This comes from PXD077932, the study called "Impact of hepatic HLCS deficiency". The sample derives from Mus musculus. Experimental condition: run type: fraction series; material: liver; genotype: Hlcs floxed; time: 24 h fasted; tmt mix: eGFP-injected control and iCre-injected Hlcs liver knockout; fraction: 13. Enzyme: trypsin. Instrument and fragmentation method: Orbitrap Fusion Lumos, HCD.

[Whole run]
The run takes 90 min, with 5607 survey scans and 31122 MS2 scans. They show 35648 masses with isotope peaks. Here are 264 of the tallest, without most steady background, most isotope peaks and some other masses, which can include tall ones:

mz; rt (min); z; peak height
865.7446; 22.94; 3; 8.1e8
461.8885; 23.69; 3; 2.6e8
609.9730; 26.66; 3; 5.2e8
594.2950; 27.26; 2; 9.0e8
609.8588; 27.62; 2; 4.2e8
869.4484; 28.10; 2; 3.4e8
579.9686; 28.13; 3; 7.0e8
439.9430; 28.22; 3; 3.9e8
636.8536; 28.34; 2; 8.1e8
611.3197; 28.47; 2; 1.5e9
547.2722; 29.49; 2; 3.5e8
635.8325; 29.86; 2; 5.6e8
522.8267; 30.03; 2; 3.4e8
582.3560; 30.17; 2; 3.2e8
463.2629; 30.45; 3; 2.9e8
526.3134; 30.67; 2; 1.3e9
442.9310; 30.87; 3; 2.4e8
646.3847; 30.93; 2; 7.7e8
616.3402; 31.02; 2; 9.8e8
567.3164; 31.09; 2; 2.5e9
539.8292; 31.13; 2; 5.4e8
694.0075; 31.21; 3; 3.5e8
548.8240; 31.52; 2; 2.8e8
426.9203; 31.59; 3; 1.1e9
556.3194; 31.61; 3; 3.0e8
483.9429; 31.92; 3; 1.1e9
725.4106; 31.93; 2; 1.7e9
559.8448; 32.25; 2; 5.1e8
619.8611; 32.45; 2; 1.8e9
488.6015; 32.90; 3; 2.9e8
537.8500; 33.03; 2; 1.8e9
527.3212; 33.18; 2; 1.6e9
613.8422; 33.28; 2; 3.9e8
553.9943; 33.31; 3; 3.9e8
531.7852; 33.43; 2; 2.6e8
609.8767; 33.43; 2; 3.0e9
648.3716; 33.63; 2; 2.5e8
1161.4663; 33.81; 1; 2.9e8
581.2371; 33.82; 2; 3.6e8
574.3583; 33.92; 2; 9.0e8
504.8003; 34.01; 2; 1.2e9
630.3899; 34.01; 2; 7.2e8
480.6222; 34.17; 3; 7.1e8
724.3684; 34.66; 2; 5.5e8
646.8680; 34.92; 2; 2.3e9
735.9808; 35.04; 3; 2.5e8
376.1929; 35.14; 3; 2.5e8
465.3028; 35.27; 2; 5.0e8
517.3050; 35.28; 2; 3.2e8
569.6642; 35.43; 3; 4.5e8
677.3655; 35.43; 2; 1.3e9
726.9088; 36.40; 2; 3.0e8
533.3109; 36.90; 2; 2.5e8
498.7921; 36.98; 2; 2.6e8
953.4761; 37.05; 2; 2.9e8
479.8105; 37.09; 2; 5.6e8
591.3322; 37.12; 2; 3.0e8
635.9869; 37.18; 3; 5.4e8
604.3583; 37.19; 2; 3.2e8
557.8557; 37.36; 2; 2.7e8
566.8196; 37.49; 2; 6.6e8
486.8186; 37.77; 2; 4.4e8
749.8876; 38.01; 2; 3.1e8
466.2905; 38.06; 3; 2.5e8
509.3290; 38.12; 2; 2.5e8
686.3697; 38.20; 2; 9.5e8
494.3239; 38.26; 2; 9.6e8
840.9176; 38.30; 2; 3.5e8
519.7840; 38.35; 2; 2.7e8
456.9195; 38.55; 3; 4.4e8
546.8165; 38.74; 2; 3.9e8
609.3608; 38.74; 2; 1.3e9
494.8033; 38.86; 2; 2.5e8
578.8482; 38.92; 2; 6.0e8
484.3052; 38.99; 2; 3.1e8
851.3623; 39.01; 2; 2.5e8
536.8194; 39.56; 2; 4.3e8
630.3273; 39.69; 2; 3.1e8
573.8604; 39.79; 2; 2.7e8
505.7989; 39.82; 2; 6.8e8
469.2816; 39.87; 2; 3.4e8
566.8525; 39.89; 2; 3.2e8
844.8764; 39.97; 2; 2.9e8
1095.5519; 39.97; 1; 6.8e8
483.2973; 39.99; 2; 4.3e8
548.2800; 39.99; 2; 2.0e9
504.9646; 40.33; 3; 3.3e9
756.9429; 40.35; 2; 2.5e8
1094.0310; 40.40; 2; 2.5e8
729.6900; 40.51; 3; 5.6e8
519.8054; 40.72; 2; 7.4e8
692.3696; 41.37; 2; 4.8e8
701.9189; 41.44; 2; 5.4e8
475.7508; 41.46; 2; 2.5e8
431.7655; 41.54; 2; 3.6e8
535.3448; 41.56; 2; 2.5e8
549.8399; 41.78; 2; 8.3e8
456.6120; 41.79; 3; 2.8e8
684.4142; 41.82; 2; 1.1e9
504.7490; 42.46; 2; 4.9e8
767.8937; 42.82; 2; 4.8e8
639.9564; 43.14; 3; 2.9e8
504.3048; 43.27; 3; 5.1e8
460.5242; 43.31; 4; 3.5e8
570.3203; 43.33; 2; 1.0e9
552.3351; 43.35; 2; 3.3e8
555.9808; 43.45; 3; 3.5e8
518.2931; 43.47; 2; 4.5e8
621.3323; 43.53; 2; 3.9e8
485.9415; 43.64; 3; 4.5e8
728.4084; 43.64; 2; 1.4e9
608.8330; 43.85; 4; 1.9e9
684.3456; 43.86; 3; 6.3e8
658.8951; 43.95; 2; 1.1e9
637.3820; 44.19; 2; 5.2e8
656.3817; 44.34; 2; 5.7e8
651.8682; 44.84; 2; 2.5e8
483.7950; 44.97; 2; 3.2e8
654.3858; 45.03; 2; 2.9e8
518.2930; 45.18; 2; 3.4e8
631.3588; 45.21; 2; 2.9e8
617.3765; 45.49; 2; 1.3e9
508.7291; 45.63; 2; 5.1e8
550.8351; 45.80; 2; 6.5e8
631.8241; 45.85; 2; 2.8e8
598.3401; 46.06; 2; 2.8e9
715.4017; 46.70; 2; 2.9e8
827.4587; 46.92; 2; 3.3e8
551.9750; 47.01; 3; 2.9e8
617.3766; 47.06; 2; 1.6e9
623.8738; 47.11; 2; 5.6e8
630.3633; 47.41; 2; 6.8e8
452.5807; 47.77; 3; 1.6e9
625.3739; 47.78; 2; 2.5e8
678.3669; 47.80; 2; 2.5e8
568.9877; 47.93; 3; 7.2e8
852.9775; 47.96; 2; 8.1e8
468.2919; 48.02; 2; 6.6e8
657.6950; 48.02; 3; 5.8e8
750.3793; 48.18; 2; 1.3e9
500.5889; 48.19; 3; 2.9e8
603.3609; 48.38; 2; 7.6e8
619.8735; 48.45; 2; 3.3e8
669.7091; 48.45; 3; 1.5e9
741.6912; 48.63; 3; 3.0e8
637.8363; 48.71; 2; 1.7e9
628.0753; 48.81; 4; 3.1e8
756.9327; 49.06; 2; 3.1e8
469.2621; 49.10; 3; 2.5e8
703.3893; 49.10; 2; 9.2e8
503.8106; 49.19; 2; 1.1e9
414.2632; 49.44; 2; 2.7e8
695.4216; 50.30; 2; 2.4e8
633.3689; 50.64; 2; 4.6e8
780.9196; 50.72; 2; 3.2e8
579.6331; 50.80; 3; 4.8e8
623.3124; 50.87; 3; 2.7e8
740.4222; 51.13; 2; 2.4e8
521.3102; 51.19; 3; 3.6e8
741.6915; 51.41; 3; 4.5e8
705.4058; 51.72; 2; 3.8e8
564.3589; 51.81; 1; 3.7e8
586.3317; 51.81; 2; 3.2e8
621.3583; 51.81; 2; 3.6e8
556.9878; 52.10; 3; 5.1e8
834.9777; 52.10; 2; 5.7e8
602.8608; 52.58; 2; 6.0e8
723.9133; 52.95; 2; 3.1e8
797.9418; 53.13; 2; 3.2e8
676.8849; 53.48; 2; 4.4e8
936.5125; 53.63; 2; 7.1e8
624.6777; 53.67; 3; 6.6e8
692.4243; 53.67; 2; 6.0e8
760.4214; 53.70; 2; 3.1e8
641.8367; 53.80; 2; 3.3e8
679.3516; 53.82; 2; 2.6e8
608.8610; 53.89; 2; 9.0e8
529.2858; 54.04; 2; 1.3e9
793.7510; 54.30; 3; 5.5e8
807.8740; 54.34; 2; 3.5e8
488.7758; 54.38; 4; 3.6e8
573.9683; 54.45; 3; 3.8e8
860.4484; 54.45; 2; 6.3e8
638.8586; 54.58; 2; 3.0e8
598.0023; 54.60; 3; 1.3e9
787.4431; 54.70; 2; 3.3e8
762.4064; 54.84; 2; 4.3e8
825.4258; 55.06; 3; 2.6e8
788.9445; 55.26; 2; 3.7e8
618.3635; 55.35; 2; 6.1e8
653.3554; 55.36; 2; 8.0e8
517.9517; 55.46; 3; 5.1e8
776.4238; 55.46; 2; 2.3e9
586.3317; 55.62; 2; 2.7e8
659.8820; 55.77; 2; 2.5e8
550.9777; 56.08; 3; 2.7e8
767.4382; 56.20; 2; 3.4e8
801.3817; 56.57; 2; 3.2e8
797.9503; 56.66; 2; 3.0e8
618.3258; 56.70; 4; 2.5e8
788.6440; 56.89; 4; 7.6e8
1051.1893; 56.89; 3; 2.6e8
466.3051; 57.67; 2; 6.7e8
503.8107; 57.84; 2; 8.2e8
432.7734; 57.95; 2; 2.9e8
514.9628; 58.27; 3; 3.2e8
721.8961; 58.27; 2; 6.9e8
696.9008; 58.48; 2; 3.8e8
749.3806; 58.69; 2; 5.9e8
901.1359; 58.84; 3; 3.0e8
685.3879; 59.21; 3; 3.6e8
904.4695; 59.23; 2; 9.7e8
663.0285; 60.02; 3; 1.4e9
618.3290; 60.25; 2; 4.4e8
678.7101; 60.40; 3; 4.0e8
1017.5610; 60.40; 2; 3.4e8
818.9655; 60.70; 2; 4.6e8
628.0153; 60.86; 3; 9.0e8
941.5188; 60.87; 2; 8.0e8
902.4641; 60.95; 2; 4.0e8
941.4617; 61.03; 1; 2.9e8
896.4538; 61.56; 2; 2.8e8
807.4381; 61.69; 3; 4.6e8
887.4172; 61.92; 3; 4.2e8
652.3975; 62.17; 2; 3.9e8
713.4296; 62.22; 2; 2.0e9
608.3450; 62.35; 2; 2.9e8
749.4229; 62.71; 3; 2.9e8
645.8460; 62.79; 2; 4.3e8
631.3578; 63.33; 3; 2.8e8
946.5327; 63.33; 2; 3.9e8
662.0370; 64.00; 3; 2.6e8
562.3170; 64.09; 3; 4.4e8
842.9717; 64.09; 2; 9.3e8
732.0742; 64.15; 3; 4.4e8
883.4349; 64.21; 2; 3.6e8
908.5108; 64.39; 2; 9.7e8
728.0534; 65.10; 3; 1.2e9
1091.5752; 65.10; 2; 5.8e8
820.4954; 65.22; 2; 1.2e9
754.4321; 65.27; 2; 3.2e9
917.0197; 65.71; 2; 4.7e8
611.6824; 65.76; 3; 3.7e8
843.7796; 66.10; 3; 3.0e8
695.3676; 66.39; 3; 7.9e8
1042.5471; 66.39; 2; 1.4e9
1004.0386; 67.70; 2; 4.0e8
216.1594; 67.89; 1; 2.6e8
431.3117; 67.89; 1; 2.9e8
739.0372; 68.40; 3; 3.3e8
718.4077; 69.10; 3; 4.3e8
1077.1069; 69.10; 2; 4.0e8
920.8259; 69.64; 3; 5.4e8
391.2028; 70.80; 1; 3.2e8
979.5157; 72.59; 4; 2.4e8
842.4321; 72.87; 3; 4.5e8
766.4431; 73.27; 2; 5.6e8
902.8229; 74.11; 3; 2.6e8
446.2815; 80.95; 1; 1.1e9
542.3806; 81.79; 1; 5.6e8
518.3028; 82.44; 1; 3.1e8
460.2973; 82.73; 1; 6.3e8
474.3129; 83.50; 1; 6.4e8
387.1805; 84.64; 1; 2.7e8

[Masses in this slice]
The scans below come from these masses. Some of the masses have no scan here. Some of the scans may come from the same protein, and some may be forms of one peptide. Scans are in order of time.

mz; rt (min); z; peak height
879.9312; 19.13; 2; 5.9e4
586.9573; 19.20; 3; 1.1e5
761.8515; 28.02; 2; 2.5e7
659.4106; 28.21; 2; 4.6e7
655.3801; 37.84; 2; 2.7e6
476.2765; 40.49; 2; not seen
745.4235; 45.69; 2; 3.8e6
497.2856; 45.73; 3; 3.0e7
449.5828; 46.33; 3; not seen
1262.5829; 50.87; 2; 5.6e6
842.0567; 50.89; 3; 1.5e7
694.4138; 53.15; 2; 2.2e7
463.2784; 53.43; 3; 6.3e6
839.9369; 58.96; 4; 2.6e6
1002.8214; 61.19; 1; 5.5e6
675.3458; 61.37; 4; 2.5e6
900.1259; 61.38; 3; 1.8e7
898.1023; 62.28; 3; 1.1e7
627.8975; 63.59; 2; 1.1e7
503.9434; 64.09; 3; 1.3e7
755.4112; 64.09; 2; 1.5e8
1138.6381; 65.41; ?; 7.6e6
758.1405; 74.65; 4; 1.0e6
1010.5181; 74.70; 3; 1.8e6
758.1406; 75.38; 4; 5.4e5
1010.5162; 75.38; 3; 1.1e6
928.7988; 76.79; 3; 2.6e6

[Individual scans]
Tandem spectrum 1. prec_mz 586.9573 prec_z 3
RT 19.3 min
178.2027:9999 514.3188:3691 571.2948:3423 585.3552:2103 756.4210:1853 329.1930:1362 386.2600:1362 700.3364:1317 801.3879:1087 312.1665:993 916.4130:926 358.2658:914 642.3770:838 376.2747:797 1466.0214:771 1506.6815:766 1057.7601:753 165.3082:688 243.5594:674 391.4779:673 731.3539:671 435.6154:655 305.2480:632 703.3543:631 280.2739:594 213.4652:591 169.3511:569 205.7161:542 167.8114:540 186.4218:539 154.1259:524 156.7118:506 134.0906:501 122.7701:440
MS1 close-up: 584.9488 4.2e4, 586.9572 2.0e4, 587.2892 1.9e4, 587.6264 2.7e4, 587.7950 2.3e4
Top candidate: (+229.16)-GVQAGNSDTEGGQPGR (confidence 0.99)
Peaks accounted for: 312.1665: y(3)-NH3, 329.1930: y(3), 358.2658: a(2), 386.2600: b(2), 514.3188: b(3), 571.2948: y(6), 585.3552: b(4), 642.3770: b(5), 700.3364: y(7), 756.4210: b(6), 801.3879: y(8), 916.4130: y(9)

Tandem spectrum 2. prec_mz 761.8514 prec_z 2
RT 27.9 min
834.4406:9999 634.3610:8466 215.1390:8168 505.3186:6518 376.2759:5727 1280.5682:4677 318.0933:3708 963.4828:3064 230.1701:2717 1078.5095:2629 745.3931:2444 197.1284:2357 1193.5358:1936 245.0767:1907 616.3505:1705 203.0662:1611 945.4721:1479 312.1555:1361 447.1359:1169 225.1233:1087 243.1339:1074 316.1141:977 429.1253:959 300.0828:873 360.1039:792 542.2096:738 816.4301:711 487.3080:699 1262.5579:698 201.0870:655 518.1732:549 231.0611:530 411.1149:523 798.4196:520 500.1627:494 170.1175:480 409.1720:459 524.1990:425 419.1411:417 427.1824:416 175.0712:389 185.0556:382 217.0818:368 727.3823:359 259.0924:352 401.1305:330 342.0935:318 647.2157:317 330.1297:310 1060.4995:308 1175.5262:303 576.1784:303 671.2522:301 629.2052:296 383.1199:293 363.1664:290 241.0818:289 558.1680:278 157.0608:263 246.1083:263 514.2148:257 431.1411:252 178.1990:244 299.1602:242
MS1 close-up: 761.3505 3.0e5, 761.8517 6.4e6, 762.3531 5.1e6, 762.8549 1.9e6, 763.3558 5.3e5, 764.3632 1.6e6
Top candidate: EISDDEAEEEK(+229.16) (confidence 0.99)
Peaks accounted for: 175.0712: internal SD-CO, 185.0556: internal SD-H2O, 201.0870: internal EA, 203.0662: internal SD, 215.1390: a(2), 217.0818: internal DE-CO, 225.1233: b(2)-H2O, 230.1701: tag ion, 231.0611: internal DD, 241.0818: internal EE-H2O, 243.1339: b(2), 245.0767: internal DE, 259.0924: internal EE, 300.0828: internal SDD-H2O, 312.1555: b(3)-H2O, 316.1141: internal DEA, 318.0933: internal SDD, 330.1297: internal EAE, 342.0935: internal DDE-H2O, 360.1039: internal DDE, 376.2759: y(1), 427.1824: b(4)-H2O, 431.1411: internal DDEA, 447.1359: internal SDDE, 487.3080: y(2)-H2O, 505.3186: y(2), 542.2096: b(5)-H2O, 616.3505: y(3)-H2O, 634.3610: y(3), 671.2522: b(6)-H2O, 745.3931: y(4)-H2O, 816.4301: y(5)-H2O, 834.4406: y(5), 945.4721: y(6)-H2O, 963.4828: y(6), 1060.4995: y(7)-H2O, 1078.5095: y(7), 1175.5262: y(8)-H2O, 1193.5358: y(8), 1262.5579: y(9)-H2O, 1280.5682: y(9)

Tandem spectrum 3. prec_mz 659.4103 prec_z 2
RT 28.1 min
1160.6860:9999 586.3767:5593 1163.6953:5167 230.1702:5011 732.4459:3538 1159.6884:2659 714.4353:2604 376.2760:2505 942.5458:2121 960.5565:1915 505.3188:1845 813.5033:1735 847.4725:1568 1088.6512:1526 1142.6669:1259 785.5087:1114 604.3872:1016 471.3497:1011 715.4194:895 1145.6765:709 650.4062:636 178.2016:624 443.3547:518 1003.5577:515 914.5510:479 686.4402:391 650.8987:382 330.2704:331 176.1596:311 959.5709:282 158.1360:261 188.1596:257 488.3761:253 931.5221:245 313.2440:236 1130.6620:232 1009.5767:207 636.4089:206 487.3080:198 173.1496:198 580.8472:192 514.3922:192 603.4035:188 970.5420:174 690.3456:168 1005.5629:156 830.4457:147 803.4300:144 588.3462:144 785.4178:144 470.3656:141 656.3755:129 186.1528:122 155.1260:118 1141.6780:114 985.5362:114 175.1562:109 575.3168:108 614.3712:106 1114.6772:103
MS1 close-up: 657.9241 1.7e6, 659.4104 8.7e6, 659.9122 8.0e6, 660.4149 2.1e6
Top candidate: (+229.16)-KLDQVEK(+229.16) (confidence 0.60) or K(+229.16)LDQVEK(+229.16) (confidence 0.35)
Peaks accounted for (top candidate): 230.1702: tag ion, 330.2704: a(1), 376.2760: y(1), 443.3547: a(2), 471.3497: b(2), 487.3080: y(2)-H2O, 505.3188: y(2), 586.3767: b(3), 604.3872: y(3), 650.4062: precursor-H2O²⁺, 650.8987: precursor-NH3²⁺, 686.4402: a(4), 714.4353: b(4), 715.4194: y(4)-NH3, 732.4459: y(4), 785.5087: a(5), 813.5033: b(5), 830.4457: y(5)-NH3, 847.4725: y(5), 914.5510: a(6), 942.5458: b(6), 960.5565: y(6)

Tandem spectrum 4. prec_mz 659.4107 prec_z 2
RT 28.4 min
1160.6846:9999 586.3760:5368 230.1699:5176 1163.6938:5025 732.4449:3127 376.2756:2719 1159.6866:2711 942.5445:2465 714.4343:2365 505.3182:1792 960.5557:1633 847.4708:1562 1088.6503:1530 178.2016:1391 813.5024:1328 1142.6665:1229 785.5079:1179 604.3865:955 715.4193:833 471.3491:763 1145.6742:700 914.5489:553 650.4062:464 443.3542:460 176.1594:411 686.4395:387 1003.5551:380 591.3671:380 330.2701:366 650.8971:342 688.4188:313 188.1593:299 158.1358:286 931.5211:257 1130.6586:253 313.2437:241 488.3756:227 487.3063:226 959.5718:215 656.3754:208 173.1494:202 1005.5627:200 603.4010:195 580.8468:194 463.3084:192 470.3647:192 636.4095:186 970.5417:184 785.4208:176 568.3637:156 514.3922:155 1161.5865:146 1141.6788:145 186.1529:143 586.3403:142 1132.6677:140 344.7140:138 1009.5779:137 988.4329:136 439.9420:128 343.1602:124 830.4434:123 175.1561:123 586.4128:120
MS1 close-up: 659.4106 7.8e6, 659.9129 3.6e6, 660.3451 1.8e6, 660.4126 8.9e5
Top candidate: (+229.16)-KLDQVEK(+229.16) (confidence 0.50) or K(+229.16)LDQVEK(+229.16) (confidence 0.45)
Peaks accounted for (top candidate): 230.1699: tag ion, 330.2701: a(1), 343.1602: internal DQV, 376.2756: y(1), 443.3542: a(2), 471.3491: b(2), 487.3063: y(2)-H2O, 505.3182: y(2), 568.3637: b(3)-H2O, 586.3760: b(3), 604.3865: y(3), 650.4062: precursor-H2O²⁺, 650.8971: precursor-NH3²⁺, 686.4395: a(4), 714.4343: b(4), 715.4193: y(4)-NH3, 732.4449: y(4), 785.5079: a(5), 813.5024: b(5), 830.4434: y(5)-NH3, 847.4708: y(5), 914.5489: a(6), 942.5445: b(6), 960.5557: y(6)

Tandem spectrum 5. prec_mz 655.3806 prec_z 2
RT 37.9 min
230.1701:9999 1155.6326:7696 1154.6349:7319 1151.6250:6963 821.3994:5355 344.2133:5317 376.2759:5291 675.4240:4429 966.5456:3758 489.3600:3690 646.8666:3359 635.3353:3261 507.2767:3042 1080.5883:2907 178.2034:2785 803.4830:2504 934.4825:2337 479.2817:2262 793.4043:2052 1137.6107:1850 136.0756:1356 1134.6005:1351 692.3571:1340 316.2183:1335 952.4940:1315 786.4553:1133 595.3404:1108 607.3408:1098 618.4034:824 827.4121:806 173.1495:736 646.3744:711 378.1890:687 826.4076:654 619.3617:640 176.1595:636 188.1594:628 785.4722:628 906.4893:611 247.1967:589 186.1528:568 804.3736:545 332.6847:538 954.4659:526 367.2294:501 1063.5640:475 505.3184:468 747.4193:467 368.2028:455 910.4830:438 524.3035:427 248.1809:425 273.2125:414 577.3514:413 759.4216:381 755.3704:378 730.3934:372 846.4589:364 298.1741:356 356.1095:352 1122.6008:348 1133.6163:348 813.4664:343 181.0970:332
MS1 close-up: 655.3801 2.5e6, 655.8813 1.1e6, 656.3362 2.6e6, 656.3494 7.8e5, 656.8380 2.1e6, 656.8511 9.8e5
Top candidate: (+229.16)-NYQGELK(+229.16) (confidence 0.99)
Peaks accounted for: 136.0756: Y immonium, 230.1701: tag ion, 316.2183: a(1), 344.2133: b(1), 376.2759: y(1), 479.2817: a(2), 489.3600: y(2), 507.2767: b(2), 607.3408: a(3), 618.4034: y(3), 635.3353: b(3), 646.3744: precursor-H2O²⁺, 646.8666: precursor-NH3²⁺, 675.4240: y(4), 692.3571: b(4), 785.4722: y(5)-H2O, 786.4553: y(5)-NH3, 793.4043: a(5), 803.4830: y(5), 804.3736: b(5)-NH3, 821.3994: b(5), 906.4893: a(6), 934.4825: b(6), 966.5456: y(6)

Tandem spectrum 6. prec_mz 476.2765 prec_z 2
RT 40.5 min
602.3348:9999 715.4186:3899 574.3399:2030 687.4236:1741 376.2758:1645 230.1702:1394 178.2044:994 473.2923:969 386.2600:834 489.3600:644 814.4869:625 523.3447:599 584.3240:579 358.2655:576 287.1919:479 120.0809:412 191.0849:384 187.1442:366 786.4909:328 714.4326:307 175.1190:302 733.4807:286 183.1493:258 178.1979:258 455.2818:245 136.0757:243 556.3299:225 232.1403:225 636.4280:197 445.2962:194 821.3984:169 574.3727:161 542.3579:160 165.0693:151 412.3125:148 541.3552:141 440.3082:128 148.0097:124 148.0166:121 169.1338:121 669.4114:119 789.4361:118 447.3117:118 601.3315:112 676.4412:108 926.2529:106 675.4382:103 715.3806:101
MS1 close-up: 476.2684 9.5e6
Top candidate: not identified

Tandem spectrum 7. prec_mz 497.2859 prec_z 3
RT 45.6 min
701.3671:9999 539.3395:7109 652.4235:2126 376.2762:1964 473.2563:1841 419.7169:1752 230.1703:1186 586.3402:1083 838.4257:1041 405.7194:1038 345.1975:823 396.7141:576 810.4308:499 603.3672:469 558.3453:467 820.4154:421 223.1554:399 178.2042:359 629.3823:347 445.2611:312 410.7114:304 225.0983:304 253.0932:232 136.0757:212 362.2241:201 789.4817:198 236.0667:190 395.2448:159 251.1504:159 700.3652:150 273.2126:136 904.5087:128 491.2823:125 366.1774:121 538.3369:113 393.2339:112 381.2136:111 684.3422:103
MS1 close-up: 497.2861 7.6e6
Top candidate: (+229.16)-DQLDHIYK(+229.16) (confidence 0.99)
Peaks accounted for: 136.0757: Y immonium, 223.1554: internal HI-CO, 225.0983: internal DH-CO, 230.1703: tag ion, 251.1504: internal HI, 253.0932: internal DH, 345.1975: b(1), 366.1774: internal LDH, 376.2762: y(1), 395.2448: y(4)²⁺, 410.7114: b(5)-H2O²⁺, 419.7169: b(5)²⁺, 445.2611: a(2), 473.2563: b(2), 491.2823: precursor-H2O³⁺, 539.3395: y(2), 558.3453: a(3), 586.3402: b(3), 652.4235: y(3), 684.3422: b(4)-NH3, 701.3671: b(4), 789.4817: y(4), 810.4308: a(5), 820.4154: b(5)-H2O, 838.4257: b(5), 904.5087: y(5)

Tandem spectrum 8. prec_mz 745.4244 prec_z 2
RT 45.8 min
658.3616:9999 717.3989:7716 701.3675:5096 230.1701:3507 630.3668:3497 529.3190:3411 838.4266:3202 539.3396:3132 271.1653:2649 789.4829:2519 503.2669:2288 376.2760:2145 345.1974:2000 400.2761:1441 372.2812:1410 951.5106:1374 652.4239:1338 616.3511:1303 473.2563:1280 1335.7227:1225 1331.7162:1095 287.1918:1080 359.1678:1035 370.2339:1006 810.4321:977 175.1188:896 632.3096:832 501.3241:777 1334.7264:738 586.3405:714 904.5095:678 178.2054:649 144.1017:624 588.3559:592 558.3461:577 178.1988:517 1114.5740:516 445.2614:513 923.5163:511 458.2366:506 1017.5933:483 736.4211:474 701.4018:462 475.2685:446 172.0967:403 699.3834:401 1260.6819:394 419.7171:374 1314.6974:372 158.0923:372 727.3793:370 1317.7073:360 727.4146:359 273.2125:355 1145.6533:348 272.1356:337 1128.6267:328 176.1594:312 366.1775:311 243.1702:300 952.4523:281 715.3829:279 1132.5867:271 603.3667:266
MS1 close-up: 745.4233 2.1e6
Same neutral mass as scan 7, in a different charge state and at about the same time. Recurring here: scan 7's b(4), b(5), b(5)²⁺, y(1), y(2), y(3), y(4) and y(5).
Top candidate: (+229.16)-DQLDHIYK(+229.16) (confidence 0.99)
Peaks accounted for: 230.1701: tag ion, 345.1974: b(1), 366.1775: internal LDH, 376.2760: y(1), 419.7171: b(5)²⁺, 445.2614: a(2), 473.2563: b(2), 539.3396: y(2), 558.3461: a(3), 586.3405: b(3), 652.4239: y(3), 701.3675: b(4), 736.4211: precursor-H2O²⁺, 789.4829: y(4), 810.4321: a(5), 838.4266: b(5), 904.5095: y(5), 923.5163: a(6), 951.5106: b(6), 1017.5933: y(6), 1114.5740: b(7), 1128.6267: y(7)-NH3, 1145.6533: y(7)

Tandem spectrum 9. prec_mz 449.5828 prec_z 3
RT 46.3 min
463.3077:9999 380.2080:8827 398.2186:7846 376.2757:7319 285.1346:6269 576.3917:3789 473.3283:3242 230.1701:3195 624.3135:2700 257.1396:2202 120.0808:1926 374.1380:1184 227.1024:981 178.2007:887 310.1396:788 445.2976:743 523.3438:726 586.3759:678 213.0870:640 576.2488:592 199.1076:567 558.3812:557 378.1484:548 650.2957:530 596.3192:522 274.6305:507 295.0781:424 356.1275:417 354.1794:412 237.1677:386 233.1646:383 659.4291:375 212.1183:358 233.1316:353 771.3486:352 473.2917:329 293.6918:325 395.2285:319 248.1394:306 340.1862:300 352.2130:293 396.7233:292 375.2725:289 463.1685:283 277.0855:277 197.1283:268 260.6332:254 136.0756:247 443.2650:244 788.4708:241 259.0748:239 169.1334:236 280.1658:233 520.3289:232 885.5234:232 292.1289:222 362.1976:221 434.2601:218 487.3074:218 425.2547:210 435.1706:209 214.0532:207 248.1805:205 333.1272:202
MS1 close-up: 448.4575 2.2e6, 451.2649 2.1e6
Top candidate: HFLPEM(+15.99)LSK(+229.16) (confidence 0.99)
Peaks accounted for: 120.0808: F immonium, 199.1076: internal PE-CO, 227.1024: internal PE, 230.1701: tag ion, 248.1394: b(4)²⁺, 257.1396: a(2), 259.0748: internal EM(+15.99)-H2O, 277.0855: internal EM(+15.99), 285.1346: b(2), 340.1862: internal LPE, 356.1275: internal PEM(+15.99)-H2O, 374.1380: internal PEM(+15.99), 376.2757: y(1), 380.2080: b(3)-H2O, 398.2186: b(3), 445.2976: y(2)-H2O, 463.3077: y(2), 558.3812: y(3)-H2O, 576.3917: y(3), 596.3192: a(5), 624.3135: b(5), 659.4291: y(4)-CH4SO, 771.3486: b(6), 788.4708: y(5)-CH4SO, 885.5234: y(6)-CH4SO

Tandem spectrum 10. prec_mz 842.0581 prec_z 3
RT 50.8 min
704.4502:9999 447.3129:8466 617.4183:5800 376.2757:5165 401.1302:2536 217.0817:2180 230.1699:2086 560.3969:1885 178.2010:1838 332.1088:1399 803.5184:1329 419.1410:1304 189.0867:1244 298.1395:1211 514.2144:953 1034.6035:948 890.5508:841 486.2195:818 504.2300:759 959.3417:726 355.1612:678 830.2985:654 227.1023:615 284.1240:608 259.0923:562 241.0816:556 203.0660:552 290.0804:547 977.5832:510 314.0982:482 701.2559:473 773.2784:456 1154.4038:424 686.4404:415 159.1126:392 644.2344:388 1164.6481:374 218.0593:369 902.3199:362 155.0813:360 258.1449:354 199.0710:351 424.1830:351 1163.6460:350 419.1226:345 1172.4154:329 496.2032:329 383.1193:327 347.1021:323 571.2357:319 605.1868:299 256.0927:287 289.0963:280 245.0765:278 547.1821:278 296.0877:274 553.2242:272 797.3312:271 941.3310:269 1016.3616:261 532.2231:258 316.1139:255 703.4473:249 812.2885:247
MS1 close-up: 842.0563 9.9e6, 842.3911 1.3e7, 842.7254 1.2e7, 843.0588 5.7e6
Top candidate: SEDSIGPEAGC(+57.02)EEEGSSVSGLAK(+229.16) (confidence 0.99)
Peaks accounted for: 155.0813: internal GP, 189.0867: a(2), 199.0710: b(2)-H2O, 203.0660: internal DS, 217.0817: b(2), 218.0593: internal GC(+57.02), 227.1023: internal PE, 230.1699: tag ion, 241.0816: internal EE-H2O, 245.0765: internal ED, 258.1449: internal SIG, 259.0923: internal EE, 284.1240: internal GPE, 289.0963: internal AGC(+57.02), 290.0804: internal C(+57.02)E, 298.1395: internal PEA, 314.0982: b(3)-H2O, 316.1139: internal EEG, 332.1088: b(3), 347.1021: internal GC(+57.02)E, 355.1612: internal GPEA, 376.2757: y(1), 401.1302: b(4)-H2O, 419.1226: internal C(+57.02)EE, 419.1410: b(4), 447.3129: y(2), 504.2300: a(5), 514.2144: b(5)-H2O, 532.2231: b(5), 560.3969: y(3), 571.2357: b(6)-H2O, 617.4183: y(4), 644.2344: internal PEAGC(+57.02)E, 686.4404: y(5)-H2O, 704.4502: y(5), 797.3312: b(8)-H2O, 803.5184: y(6), 890.5508: y(7), 977.5832: y(8), 1034.6035: y(9), 1163.6460: y(10), 1164.6481: y(10) isotope

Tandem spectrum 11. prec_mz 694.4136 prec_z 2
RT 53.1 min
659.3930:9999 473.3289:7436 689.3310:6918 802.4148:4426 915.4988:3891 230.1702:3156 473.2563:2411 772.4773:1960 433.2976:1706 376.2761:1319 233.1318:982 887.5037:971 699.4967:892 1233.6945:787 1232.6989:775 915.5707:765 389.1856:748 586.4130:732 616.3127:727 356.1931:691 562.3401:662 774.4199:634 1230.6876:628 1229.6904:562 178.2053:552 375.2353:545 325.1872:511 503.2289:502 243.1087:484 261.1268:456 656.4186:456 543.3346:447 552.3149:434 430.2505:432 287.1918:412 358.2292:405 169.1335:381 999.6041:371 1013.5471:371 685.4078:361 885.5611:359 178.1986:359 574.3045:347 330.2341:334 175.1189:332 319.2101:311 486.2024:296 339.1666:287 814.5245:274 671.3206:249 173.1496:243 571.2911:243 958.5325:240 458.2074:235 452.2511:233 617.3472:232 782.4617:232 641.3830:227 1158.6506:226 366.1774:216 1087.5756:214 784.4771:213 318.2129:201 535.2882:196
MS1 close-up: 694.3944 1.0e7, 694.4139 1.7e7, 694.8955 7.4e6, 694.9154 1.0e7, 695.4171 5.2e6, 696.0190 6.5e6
Top candidate: (+229.16)-GADTDLLPK(+229.16) (confidence 0.99)
Peaks accounted for: 230.1702: tag ion, 287.1918: b(1), 330.2341: a(2), 358.2292: b(2), 376.2761: y(1), 473.2563: b(3), 473.3289: y(2), 574.3045: b(4), 586.4130: y(3), 671.3206: b(5)-H2O, 685.4078: precursor-H2O²⁺, 689.3310: b(5), 699.4967: y(4), 774.4199: a(6), 802.4148: b(6), 814.5245: y(5), 887.5037: a(7), 915.4988: b(7), 915.5707: y(6)
Probably co-isolated: (+229.16)-AELLQGGDSLR (2+, m/z 694.39): 175.1189: y(1), 375.2353: y(3), 430.2505: b(2), 543.3346: b(3), 656.4186: b(4), 784.4771: b(5), 958.5325: y(9), 1013.5471: b(8), 1087.5756: y(10)

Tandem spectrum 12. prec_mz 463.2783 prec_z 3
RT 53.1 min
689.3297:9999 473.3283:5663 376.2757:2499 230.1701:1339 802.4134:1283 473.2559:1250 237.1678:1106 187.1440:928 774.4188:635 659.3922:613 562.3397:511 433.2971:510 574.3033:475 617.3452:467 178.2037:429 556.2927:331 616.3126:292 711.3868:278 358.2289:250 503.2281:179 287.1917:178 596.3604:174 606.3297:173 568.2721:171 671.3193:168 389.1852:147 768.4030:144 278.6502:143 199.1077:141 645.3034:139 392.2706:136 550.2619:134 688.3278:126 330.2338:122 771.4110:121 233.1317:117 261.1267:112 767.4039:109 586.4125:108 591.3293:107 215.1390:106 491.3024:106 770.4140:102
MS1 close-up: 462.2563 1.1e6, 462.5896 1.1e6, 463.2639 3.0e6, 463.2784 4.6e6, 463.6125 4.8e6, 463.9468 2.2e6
The same neutral mass as scan 11, at another charge and at about the same time. Shared peaks include scan 11's b(2), b(3), b(4), b(5), b(6), y(1), y(2) and y(3).
Top candidate: (+229.16)-GADTDLLPK(+229.16) (confidence 0.99)
Peaks accounted for: 230.1701: tag ion, 237.1678: y(2)²⁺, 287.1917: b(1), 330.2338: a(2), 358.2289: b(2), 376.2757: y(1), 473.2559: b(3), 473.3283: y(2), 556.2927: b(4)-H2O, 574.3033: b(4), 586.4125: y(3), 671.3193: b(5)-H2O, 689.3297: b(5), 774.4188: a(6), 802.4134: b(6)

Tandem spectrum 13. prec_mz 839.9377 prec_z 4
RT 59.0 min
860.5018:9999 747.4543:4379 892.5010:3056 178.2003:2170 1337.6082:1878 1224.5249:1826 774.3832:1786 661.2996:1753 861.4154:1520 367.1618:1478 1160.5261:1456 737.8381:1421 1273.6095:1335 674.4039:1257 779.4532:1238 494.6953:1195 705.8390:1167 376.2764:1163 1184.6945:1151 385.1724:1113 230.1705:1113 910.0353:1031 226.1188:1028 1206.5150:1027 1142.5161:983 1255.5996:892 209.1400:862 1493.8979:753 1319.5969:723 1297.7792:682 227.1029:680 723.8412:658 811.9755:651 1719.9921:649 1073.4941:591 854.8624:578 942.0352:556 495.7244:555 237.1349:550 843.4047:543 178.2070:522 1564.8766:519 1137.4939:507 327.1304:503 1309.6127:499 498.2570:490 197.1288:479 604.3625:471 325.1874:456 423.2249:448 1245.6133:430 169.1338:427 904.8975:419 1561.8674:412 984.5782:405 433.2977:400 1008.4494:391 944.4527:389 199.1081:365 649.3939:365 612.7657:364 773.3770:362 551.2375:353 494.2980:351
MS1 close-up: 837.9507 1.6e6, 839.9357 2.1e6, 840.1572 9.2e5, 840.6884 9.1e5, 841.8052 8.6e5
Top candidate: (+229.16)-DNSDLSM(+15.99)ESIHVPEPVISIAM(+15.99)RPSNK(+229.16) (confidence 0.90)
Peaks accounted for: 230.1705: tag ion, 376.2764: y(1), 423.2249: internal VPEP, 661.2996: b(4), 674.4039: y(4), 737.8381: b(11)²⁺, 747.4543: y(12)-CH4SO²⁺, 774.3832: b(5), 779.4532: y(12)²⁺, 843.4047: b(6)-H2O, 860.5018: y(14)-CH4SO²⁺, 861.4154: b(6), 892.5010: y(14)²⁺, 910.0353: y(15)-CH4SO²⁺, 942.0352: y(15)²⁺, 944.4527: b(7)-CH4SO, 984.5782: y(7)-CH4SO, 1008.4494: b(7), 1073.4941: b(8)-CH4SO, 1137.4939: b(8), 1160.5261: b(9)-CH4SO, 1184.6945: y(9)-CH4SO, 1206.5150: b(9)-H2O, 1224.5249: b(9), 1255.5996: b(21)-NH3²⁺, 1273.6095: b(10)-CH4SO, 1297.7792: y(10)-CH4SO, 1309.6127: a(10), 1319.5969: b(10)-H2O, 1337.6082: b(10), 1493.8979: y(12)-CH4SO, 1719.9921: y(14)-CH4SO

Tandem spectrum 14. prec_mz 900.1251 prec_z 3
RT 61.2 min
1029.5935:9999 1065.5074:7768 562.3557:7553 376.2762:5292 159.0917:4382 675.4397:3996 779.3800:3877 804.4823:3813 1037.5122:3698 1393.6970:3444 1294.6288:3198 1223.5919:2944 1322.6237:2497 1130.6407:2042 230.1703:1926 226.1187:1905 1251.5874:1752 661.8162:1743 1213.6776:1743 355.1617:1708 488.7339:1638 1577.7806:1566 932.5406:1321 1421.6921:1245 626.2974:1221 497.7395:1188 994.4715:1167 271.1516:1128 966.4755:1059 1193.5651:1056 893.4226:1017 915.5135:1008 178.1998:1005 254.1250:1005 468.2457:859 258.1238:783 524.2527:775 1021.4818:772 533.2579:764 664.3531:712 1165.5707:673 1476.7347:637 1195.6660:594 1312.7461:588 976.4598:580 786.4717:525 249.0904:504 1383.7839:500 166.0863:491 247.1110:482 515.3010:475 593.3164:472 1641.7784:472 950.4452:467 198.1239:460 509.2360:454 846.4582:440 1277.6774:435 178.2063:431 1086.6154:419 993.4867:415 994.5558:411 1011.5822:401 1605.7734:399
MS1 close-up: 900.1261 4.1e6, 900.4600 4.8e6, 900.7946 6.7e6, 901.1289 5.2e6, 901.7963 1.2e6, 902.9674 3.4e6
Top candidate: NRPPGAADNTAWAVM(+15.99)TPQELWK(+229.16) (confidence 0.99)
Peaks accounted for: 159.0917: W immonium, 198.1239: internal PQ-CO, 226.1187: internal PQ, 230.1703: tag ion, 247.1110: internal VM(+15.99), 249.0904: internal M(+15.99)T, 254.1250: b(2)-NH3, 258.1238: internal AW, 271.1516: b(2), 355.1617: internal PQE, 376.2762: y(1), 468.2457: internal PQEL, 488.7339: b(10)-H2O²⁺, 497.7395: b(10)²⁺, 509.2360: internal PPGAAD, 515.3010: y(6)²⁺, 524.2527: b(11)-H2O²⁺, 533.2579: b(11)²⁺, 562.3557: y(2), 593.3164: b(6), 626.2974: b(12)²⁺, 661.8162: b(13)²⁺, 664.3531: b(7), 675.4397: y(3), 779.3800: b(8), 786.4717: y(4)-H2O, 804.4823: y(4), 893.4226: b(9), 915.5135: y(5)-NH3, 932.5406: y(5), 966.4755: a(10), 976.4598: b(10)-H2O, 994.4715: b(10), 1011.5822: y(6)-H2O, 1029.5935: y(6), 1037.5122: a(11), 1065.5074: b(11), 1130.6407: y(7), 1213.6776: y(8)-CH4SO, 1223.5919: a(12), 1251.5874: b(12), 1277.6774: y(8), 1294.6288: a(13), 1312.7461: y(9)-CH4SO, 1322.6237: b(13), 1383.7839: y(10)-CH4SO, 1393.6970: a(14), 1421.6921: b(14), 1605.7734: b(16)-CH4SO

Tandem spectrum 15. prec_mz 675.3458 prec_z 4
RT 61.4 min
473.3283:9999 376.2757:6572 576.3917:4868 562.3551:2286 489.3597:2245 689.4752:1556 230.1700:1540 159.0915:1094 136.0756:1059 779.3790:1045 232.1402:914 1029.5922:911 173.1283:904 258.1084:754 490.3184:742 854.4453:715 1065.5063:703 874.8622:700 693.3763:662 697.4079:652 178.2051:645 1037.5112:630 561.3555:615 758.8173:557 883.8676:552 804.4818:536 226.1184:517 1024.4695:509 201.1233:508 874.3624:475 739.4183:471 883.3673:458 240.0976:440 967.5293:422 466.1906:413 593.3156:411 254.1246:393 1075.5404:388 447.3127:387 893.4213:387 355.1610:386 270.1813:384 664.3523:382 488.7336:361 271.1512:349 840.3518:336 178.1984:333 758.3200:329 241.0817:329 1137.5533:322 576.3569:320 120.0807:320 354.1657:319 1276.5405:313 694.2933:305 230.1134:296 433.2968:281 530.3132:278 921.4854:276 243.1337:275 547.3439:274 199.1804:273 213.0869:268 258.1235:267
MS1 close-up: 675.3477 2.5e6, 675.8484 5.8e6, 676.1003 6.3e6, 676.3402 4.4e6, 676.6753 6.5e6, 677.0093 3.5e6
The same neutral mass as scan 14, in a different charge state and at about the same time. The peaks in common include that scan's b(7), b(8), b(9), b(11), y(1), y(2), y(4) and y(6).
Top candidate: NRPPGAADNTAWAVM(+15.99)TPQELWK(+229.16) (confidence 0.85)
Peaks accounted for: 159.0915: W immonium, 226.1184: internal PGA, 230.1700: tag ion, 254.1246: b(2)-NH3, 258.1084: internal AAD, 271.1512: b(2), 355.1610: internal PQE, 376.2757: y(1), 488.7336: b(10)-H2O²⁺, 562.3551: y(2), 593.3156: b(6), 664.3523: b(7), 779.3790: b(8), 804.4818: y(4), 893.4213: b(9), 1029.5922: y(6), 1037.5112: a(11), 1065.5063: b(11)

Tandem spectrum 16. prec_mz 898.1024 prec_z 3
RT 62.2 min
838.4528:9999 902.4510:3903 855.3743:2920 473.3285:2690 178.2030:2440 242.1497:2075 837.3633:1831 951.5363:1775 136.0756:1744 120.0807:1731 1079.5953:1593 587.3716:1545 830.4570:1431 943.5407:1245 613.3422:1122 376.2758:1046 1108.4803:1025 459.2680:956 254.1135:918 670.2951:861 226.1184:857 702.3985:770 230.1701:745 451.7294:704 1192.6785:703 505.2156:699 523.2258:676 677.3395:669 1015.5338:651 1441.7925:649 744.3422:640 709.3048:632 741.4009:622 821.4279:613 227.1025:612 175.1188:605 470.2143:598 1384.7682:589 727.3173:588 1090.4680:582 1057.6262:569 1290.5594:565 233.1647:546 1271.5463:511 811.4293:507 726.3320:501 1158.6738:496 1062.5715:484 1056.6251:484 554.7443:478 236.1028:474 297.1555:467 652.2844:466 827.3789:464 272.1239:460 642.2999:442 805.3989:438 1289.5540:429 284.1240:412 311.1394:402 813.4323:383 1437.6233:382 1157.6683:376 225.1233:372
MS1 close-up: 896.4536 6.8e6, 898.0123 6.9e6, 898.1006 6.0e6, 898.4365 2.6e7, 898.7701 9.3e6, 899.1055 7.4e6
Top candidate: EQQHFGQPSSYFLQLPQAM(+15.99)GLNR (confidence 0.99)
Peaks accounted for: 120.0807: F immonium, 136.0756: Y immonium, 175.1188: y(1), 254.1135: internal PSS-H2O, 272.1239: internal PSS, 297.1555: internal PQA, 451.7294: y(8)²⁺, 459.2680: y(4), 470.2143: internal QHFG, 505.2156: b(4)-H2O, 523.2258: b(4), 554.7443: b(10)-H2O²⁺, 613.3422: y(6)-CH4SO, 642.2999: a(5), 652.2844: b(5)-H2O, 670.2951: b(5), 677.3395: y(6), 709.3048: b(6)-H2O, 727.3173: b(6), 741.4009: y(7)-CH4SO, 805.3989: y(7), 827.3789: a(7), 837.3633: b(7)-H2O, 838.4528: y(8)-CH4SO, 855.3743: b(7), 902.4510: y(8), 951.5363: y(9)-CH4SO, 1015.5338: y(9), 1079.5953: y(10)-CH4SO, 1108.4803: b(10)-H2O, 1192.6785: y(11)-CH4SO, 1271.5463: b(11)-H2O, 1289.5540: b(11), 1290.5594: b(11) isotope

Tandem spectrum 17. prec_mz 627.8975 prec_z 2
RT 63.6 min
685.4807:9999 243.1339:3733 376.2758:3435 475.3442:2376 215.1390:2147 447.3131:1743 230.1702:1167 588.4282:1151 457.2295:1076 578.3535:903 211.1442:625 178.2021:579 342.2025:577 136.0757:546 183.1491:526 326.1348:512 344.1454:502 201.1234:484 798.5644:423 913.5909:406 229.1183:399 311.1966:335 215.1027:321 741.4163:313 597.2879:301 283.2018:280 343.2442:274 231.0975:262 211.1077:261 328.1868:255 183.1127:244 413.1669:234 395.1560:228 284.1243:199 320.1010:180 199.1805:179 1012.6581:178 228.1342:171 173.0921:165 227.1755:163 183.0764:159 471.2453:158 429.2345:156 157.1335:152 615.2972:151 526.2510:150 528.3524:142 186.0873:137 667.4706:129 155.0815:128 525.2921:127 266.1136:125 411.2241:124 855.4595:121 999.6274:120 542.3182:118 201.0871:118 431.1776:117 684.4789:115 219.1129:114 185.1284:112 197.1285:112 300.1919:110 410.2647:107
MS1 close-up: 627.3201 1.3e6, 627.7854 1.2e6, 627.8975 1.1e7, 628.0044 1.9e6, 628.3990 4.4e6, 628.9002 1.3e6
Top candidate: LEVDIPLVK(+229.16) (confidence 0.99)
Peaks accounted for: 183.1491: internal IP-CO, 201.1234: internal EV-CO, 211.1077: internal EV-H2O, 211.1442: internal IP, 215.1027: internal VD, 215.1390: a(2), 229.1183: internal EV, 230.1702: tag ion, 243.1339: b(2), 326.1348: internal EVD-H2O, 328.1868: internal VDI, 342.2025: b(3), 343.2442: y(4)²⁺, 344.1454: internal EVD, 376.2758: y(1), 429.2345: a(4), 457.2295: b(4), 475.3442: y(2), 588.4282: y(3), 667.4706: y(4)-H2O, 685.4807: y(4), 798.5644: y(5), 913.5909: y(6), 1012.6581: y(7)

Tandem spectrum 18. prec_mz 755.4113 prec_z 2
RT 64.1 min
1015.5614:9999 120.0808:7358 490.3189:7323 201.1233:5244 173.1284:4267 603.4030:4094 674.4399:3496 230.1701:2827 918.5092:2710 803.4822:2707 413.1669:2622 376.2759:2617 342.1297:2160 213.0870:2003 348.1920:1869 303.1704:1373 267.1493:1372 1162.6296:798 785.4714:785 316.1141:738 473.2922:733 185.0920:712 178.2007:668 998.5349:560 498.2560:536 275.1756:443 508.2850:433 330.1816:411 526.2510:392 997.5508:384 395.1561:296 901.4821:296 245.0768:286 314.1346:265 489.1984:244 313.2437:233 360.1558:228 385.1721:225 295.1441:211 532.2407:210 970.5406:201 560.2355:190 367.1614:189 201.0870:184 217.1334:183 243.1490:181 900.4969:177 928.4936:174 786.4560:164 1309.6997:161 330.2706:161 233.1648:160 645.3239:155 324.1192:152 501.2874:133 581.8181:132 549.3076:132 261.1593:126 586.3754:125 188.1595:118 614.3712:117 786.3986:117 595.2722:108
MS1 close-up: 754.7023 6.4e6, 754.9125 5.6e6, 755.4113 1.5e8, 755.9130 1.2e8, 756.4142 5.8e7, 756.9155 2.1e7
Top candidate: SLFFPDEAINK(+229.16) (confidence 0.99)
Peaks accounted for: 120.0808: F immonium, 173.1284: a(2), 185.0920: internal PD-CO, 201.0870: internal EA, 201.1233: b(2), 213.0870: internal PD, 230.1701: tag ion, 233.1648: internal LF-CO, 245.0768: internal DE, 261.1593: internal LF, 267.1493: internal FF-CO, 295.1441: internal FF, 316.1141: internal DEA, 324.1192: internal PDE-H2O, 330.1816: b(3)-H2O, 342.1297: internal PDE, 348.1920: b(3), 360.1558: internal FPD, 376.2759: y(1), 413.1669: internal PDEA, 473.2922: y(2)-NH3, 489.1984: internal FPDE, 490.3189: y(2), 508.2850: y(7)²⁺, 526.2510: internal PDEAI, 581.8181: y(8)²⁺, 586.3754: y(3)-NH3, 603.4030: y(3), 674.4399: y(4), 785.4714: y(5)-H2O, 786.4560: y(5)-NH3, 803.4822: y(5), 900.4969: y(6)-H2O, 901.4821: y(6)-NH3, 918.5092: y(6), 997.5508: y(7)-H2O, 998.5349: y(7)-NH3, 1015.5614: y(7), 1162.6296: y(8), 1309.6997: y(9)

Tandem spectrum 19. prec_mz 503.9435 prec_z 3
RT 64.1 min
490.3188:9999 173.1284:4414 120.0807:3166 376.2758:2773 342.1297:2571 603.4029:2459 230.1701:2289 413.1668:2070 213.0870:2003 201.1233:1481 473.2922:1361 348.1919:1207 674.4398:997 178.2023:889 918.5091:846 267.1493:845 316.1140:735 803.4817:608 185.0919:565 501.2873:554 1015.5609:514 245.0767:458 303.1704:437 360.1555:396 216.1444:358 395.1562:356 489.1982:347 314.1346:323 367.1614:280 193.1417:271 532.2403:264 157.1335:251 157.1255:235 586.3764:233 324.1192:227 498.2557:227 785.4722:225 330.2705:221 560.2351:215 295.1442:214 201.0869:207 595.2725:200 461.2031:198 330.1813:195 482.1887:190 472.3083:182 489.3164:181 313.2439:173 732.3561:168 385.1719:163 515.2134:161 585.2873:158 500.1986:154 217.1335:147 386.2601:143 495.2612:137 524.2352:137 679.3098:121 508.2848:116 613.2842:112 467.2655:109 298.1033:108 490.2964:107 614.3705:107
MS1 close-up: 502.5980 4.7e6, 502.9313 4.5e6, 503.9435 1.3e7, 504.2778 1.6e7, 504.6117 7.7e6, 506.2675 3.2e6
The same neutral mass as scan 18, in a different charge state and at about the same time. The peaks in common include scan 18's y(1), y(2), y(3), y(4), y(5), y(6), y(7) and y(7)²⁺.
Top candidate: SLFFPDEAINK(+229.16) (confidence 0.99)
Peaks accounted for: 120.0807: F immonium, 173.1284: a(2), 185.0919: internal PD-CO, 201.0869: internal EA, 201.1233: b(2), 213.0870: internal PD, 230.1701: tag ion, 245.0767: internal DE, 267.1493: internal FF-CO, 295.1442: internal FF, 298.1033: internal DEA-H2O, 316.1140: internal DEA, 324.1192: internal PDE-H2O, 330.1813: b(3)-H2O, 342.1297: internal PDE, 348.1919: b(3), 360.1555: internal FPD, 376.2758: y(1), 413.1668: internal PDEA, 467.2655: a(4), 472.3083: y(2)-H2O, 473.2922: y(2)-NH3, 489.1982: internal FPDE, 490.3188: y(2), 495.2612: b(4), 508.2848: y(7)²⁺, 586.3764: y(3)-NH3, 603.4029: y(3), 674.4398: y(4), 785.4722: y(5)-H2O, 803.4817: y(5), 918.5091: y(6), 1015.5609: y(7)

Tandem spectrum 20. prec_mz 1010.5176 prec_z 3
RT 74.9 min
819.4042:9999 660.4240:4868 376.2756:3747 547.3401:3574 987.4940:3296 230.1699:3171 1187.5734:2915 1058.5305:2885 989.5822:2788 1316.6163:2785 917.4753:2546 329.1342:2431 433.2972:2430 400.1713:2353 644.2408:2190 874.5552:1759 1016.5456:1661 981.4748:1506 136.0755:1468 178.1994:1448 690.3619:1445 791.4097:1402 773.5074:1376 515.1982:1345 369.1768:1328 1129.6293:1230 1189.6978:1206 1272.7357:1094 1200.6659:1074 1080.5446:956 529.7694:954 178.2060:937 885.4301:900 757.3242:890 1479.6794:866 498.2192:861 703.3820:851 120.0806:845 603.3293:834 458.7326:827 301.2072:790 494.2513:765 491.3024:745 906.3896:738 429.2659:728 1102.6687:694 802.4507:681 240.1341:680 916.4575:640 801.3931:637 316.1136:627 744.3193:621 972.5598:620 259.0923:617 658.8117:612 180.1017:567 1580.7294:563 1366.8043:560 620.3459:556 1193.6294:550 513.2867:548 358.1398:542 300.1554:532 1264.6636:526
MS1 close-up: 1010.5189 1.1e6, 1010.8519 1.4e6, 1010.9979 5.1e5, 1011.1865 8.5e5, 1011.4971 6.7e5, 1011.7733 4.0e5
Top candidate: (+229.16)-AQSSSEPAAEEYTLM(+15.99)SIDTIINGK(+229.16) (confidence 0.99)
Peaks accounted for: 136.0755: Y immonium, 230.1699: tag ion, 240.1341: internal PAA, 259.0923: internal EE, 301.2072: b(1), 369.1768: internal EPAA, 376.2756: y(1), 429.2659: b(2), 433.2972: y(2), 498.2192: internal PAAEE, 547.3401: y(3), 603.3293: b(4), 660.4240: y(4), 690.3619: b(5), 773.5074: y(5), 791.4097: a(6), 801.3931: b(6)-H2O, 819.4042: b(6), 874.5552: y(6), 916.4575: b(7), 972.5598: y(7)-NH3, 987.4940: b(8), 989.5822: y(7), 1058.5305: b(9), 1102.6687: y(8), 1187.5734: b(10), 1189.6978: y(9), 1272.7357: y(10)-CH4SO, 1316.6163: b(11), 1479.6794: b(12), 1580.7294: b(13)

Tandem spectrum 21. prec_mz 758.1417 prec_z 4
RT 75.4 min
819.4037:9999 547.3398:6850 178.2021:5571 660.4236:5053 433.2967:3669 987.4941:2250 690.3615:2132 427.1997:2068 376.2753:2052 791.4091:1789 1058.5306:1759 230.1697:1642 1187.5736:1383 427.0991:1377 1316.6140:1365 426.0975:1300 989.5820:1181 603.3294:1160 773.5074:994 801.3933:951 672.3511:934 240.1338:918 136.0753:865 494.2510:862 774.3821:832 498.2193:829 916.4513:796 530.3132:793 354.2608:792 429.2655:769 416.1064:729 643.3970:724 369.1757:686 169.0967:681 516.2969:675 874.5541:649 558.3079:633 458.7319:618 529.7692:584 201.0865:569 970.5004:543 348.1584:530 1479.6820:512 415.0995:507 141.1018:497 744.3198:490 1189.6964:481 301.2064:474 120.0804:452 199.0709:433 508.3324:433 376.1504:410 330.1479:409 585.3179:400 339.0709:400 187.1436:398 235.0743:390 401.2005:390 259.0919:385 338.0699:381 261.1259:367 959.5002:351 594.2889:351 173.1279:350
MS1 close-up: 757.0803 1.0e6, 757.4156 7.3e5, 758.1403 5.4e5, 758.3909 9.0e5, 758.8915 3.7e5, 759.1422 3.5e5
Same neutral mass as scan 20, at another charge and at about the same time. The peaks in common include scan 20's y(1), y(2), y(3), y(4), y(5), y(6), y(7) and y(9).
Top candidate: (+229.16)-AQSSSEPAAEEYTLM(+15.99)SIDTIINGK(+229.16) (confidence 0.99)
Peaks accounted for: 136.0753: Y immonium, 141.1018: internal PA-CO, 169.0967: internal PA, 201.0865: internal AE, 230.1697: tag ion, 235.0743: internal M(+15.99)S, 240.1338: internal PAA, 259.0919: internal EE, 261.1259: internal LM(+15.99), 301.2064: b(1), 330.1479: internal LM(+15.99)S-H2O, 348.1584: internal LM(+15.99)S, 369.1757: internal EPAA, 376.2753: y(1), 429.2655: b(2), 433.2967: y(2), 498.2193: internal PAAEE, 516.2969: b(3), 530.3132: y(3)-NH3, 547.3398: y(3), 585.3179: b(4)-H2O, 603.3294: b(4), 643.3970: y(4)-NH3, 660.4236: y(4), 672.3511: b(5)-H2O, 690.3615: b(5), 773.5074: y(5), 791.4091: a(6), 801.3933: b(6)-H2O, 819.4037: b(6), 874.5541: y(6), 916.4513: b(7), 959.5002: a(8), 987.4941: b(8), 989.5820: y(7), 1058.5306: b(9), 1187.5736: b(10), 1189.6964: y(9), 1316.6140: b(11), 1479.6820: b(12)

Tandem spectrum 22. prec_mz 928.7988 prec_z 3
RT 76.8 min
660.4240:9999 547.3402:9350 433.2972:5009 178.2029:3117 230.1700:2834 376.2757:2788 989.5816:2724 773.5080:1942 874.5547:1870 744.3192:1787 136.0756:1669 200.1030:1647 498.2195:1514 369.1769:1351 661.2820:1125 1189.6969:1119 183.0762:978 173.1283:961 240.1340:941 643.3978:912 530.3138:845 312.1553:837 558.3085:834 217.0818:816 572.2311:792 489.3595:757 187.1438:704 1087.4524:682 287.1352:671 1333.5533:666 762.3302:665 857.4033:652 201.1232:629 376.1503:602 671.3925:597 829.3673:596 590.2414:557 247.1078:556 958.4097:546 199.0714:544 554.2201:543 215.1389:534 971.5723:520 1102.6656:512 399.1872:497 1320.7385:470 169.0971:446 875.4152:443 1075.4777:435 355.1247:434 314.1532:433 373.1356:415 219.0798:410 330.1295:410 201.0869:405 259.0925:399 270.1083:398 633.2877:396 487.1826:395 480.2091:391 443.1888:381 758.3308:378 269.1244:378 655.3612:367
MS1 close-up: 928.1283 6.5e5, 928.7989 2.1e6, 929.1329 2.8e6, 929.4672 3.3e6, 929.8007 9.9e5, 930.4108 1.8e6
Against scan 20, this peptide measures about 245.16 Da lighter. Recurring here: scan 20's y(2), y(3), y(4), y(5), y(6), y(7), y(8) and y(9).
Top candidate: AQSSSEPAAEEYTLMSIDTIINGK(+229.16) (confidence 0.99)
Peaks accounted for: 136.0756: Y immonium, 169.0971: internal PA, 173.1283: internal SI-CO, 183.0762: b(2)-NH3, 187.1438: internal TL-CO, 199.0714: internal SE-H2O, 200.1030: b(2), 201.0869: internal AE, 201.1232: internal SI, 215.1389: internal TL, 217.0818: internal SE, 219.0798: internal MS, 230.1700: tag ion, 240.1340: internal PAA, 259.0925: internal EE, 269.1244: b(3)-H2O, 270.1083: b(3)-NH3, 287.1352: b(3), 330.1295: internal AEE, 369.1769: internal EPAA, 376.2757: y(1), 433.2972: y(2), 443.1888: b(5)-H2O, 498.2195: internal PAAEE, 530.3138: y(3)-NH3, 547.3402: y(3), 572.2311: b(6)-H2O, 590.2414: b(6), 643.3978: y(4)-NH3, 660.4240: y(4), 661.2820: internal PAAEEY, 758.3308: b(8), 773.5080: y(5), 829.3673: b(9), 874.5547: y(6), 958.4097: b(10), 971.5723: y(7)-H2O, 989.5816: y(7), 1087.4524: b(11), 1102.6656: y(8), 1189.6969: y(9), 1320.7385: y(10), 1333.5533: b(13)-H2O

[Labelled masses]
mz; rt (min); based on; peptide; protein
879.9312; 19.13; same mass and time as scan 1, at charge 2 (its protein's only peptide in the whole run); (+229.16)-GVQAGNSDTEGGQPGR; Acin1 (rests on one peptide)
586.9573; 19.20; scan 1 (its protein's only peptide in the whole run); (+229.16)-GVQAGNSDTEGGQPGR; Acin1 (rests on one peptide)
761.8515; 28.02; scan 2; EISDDEAEEEK(+229.16); Hsp90ab1
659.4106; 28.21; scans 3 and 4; (+229.16)-KLDQVEK(+229.16) (site uncertain); Atp5po
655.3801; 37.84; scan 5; (+229.16)-NYQGELK(+229.16); Gfm1
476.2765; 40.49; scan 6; unknown; -
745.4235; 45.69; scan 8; (+229.16)-DQLDHIYK(+229.16); Cluh
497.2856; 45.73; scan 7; (+229.16)-DQLDHIYK(+229.16); Cluh
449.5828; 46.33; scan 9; HFLPEM(+15.99)LSK(+229.16); Eif4g2
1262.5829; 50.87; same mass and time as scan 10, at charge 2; SEDSIGPEAGC(+57.02)EEEGSSVSGLAK(+229.16); Cluh
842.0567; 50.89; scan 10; SEDSIGPEAGC(+57.02)EEEGSSVSGLAK(+229.16); Cluh
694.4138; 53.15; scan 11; (+229.16)-GADTDLLPK(+229.16); Dtd2
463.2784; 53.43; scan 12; (+229.16)-GADTDLLPK(+229.16); Dtd2
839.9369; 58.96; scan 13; (+229.16)-DNSDLSM(+15.99)ESIHVPEPVISIAM(+15.99)RPSNK(+229.16); Gfm1
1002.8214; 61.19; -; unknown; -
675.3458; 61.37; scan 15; NRPPGAADNTAWAVM(+15.99)TPQELWK(+229.16); Cluh
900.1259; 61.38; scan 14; NRPPGAADNTAWAVM(+15.99)TPQELWK(+229.16); Cluh
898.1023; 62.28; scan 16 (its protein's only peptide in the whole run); EQQHFGQPSSYFLQLPQAM(+15.99)GLNR; Kyat1 (rests on one peptide)
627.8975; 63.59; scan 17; LEVDIPLVK(+229.16); Eif4g2
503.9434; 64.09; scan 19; SLFFPDEAINK(+229.16); Gclc
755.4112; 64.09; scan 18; SLFFPDEAINK(+229.16); Gclc
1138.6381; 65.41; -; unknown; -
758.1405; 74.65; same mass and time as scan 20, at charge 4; (+229.16)-AQSSSEPAAEEYTLM(+15.99)SIDTIINGK(+229.16); Gclc
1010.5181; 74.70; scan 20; (+229.16)-AQSSSEPAAEEYTLM(+15.99)SIDTIINGK(+229.16); Gclc
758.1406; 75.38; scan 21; (+229.16)-AQSSSEPAAEEYTLM(+15.99)SIDTIINGK(+229.16); Gclc
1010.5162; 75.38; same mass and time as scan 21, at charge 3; (+229.16)-AQSSSEPAAEEYTLM(+15.99)SIDTIINGK(+229.16); Gclc
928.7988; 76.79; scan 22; AQSSSEPAAEEYTLMSIDTIINGK(+229.16); Gclc

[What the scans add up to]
- Scans 5 and 13: 2 peptides of Elongation factor G, mitochondrial (Gfm1, Q8K0D5). These scans cover residues 373-379 and 435-460 of its 751 residues.
- Scans 7, 8, 10, 14 and 15: 3 peptides of Clustered mitochondria protein homolog (Cluh, Q5SW19). These scans cover residues 655-677, 805-812 and 877-898 of its 1315 residues.
- Scans 9 and 17: 2 peptides of Eukaryotic translation initiation factor 4 gamma 2 (Eif4g2, Q62448). These scans cover residues 575-583 and 631-639 of its 906 residues.
- Scans 18, 19, 20, 21 and 22: 2 peptides of Glutamate--cysteine ligase catalytic subunit (Gclc, P97494). These scans cover residues 172-182 and 504-527 of its 637 residues.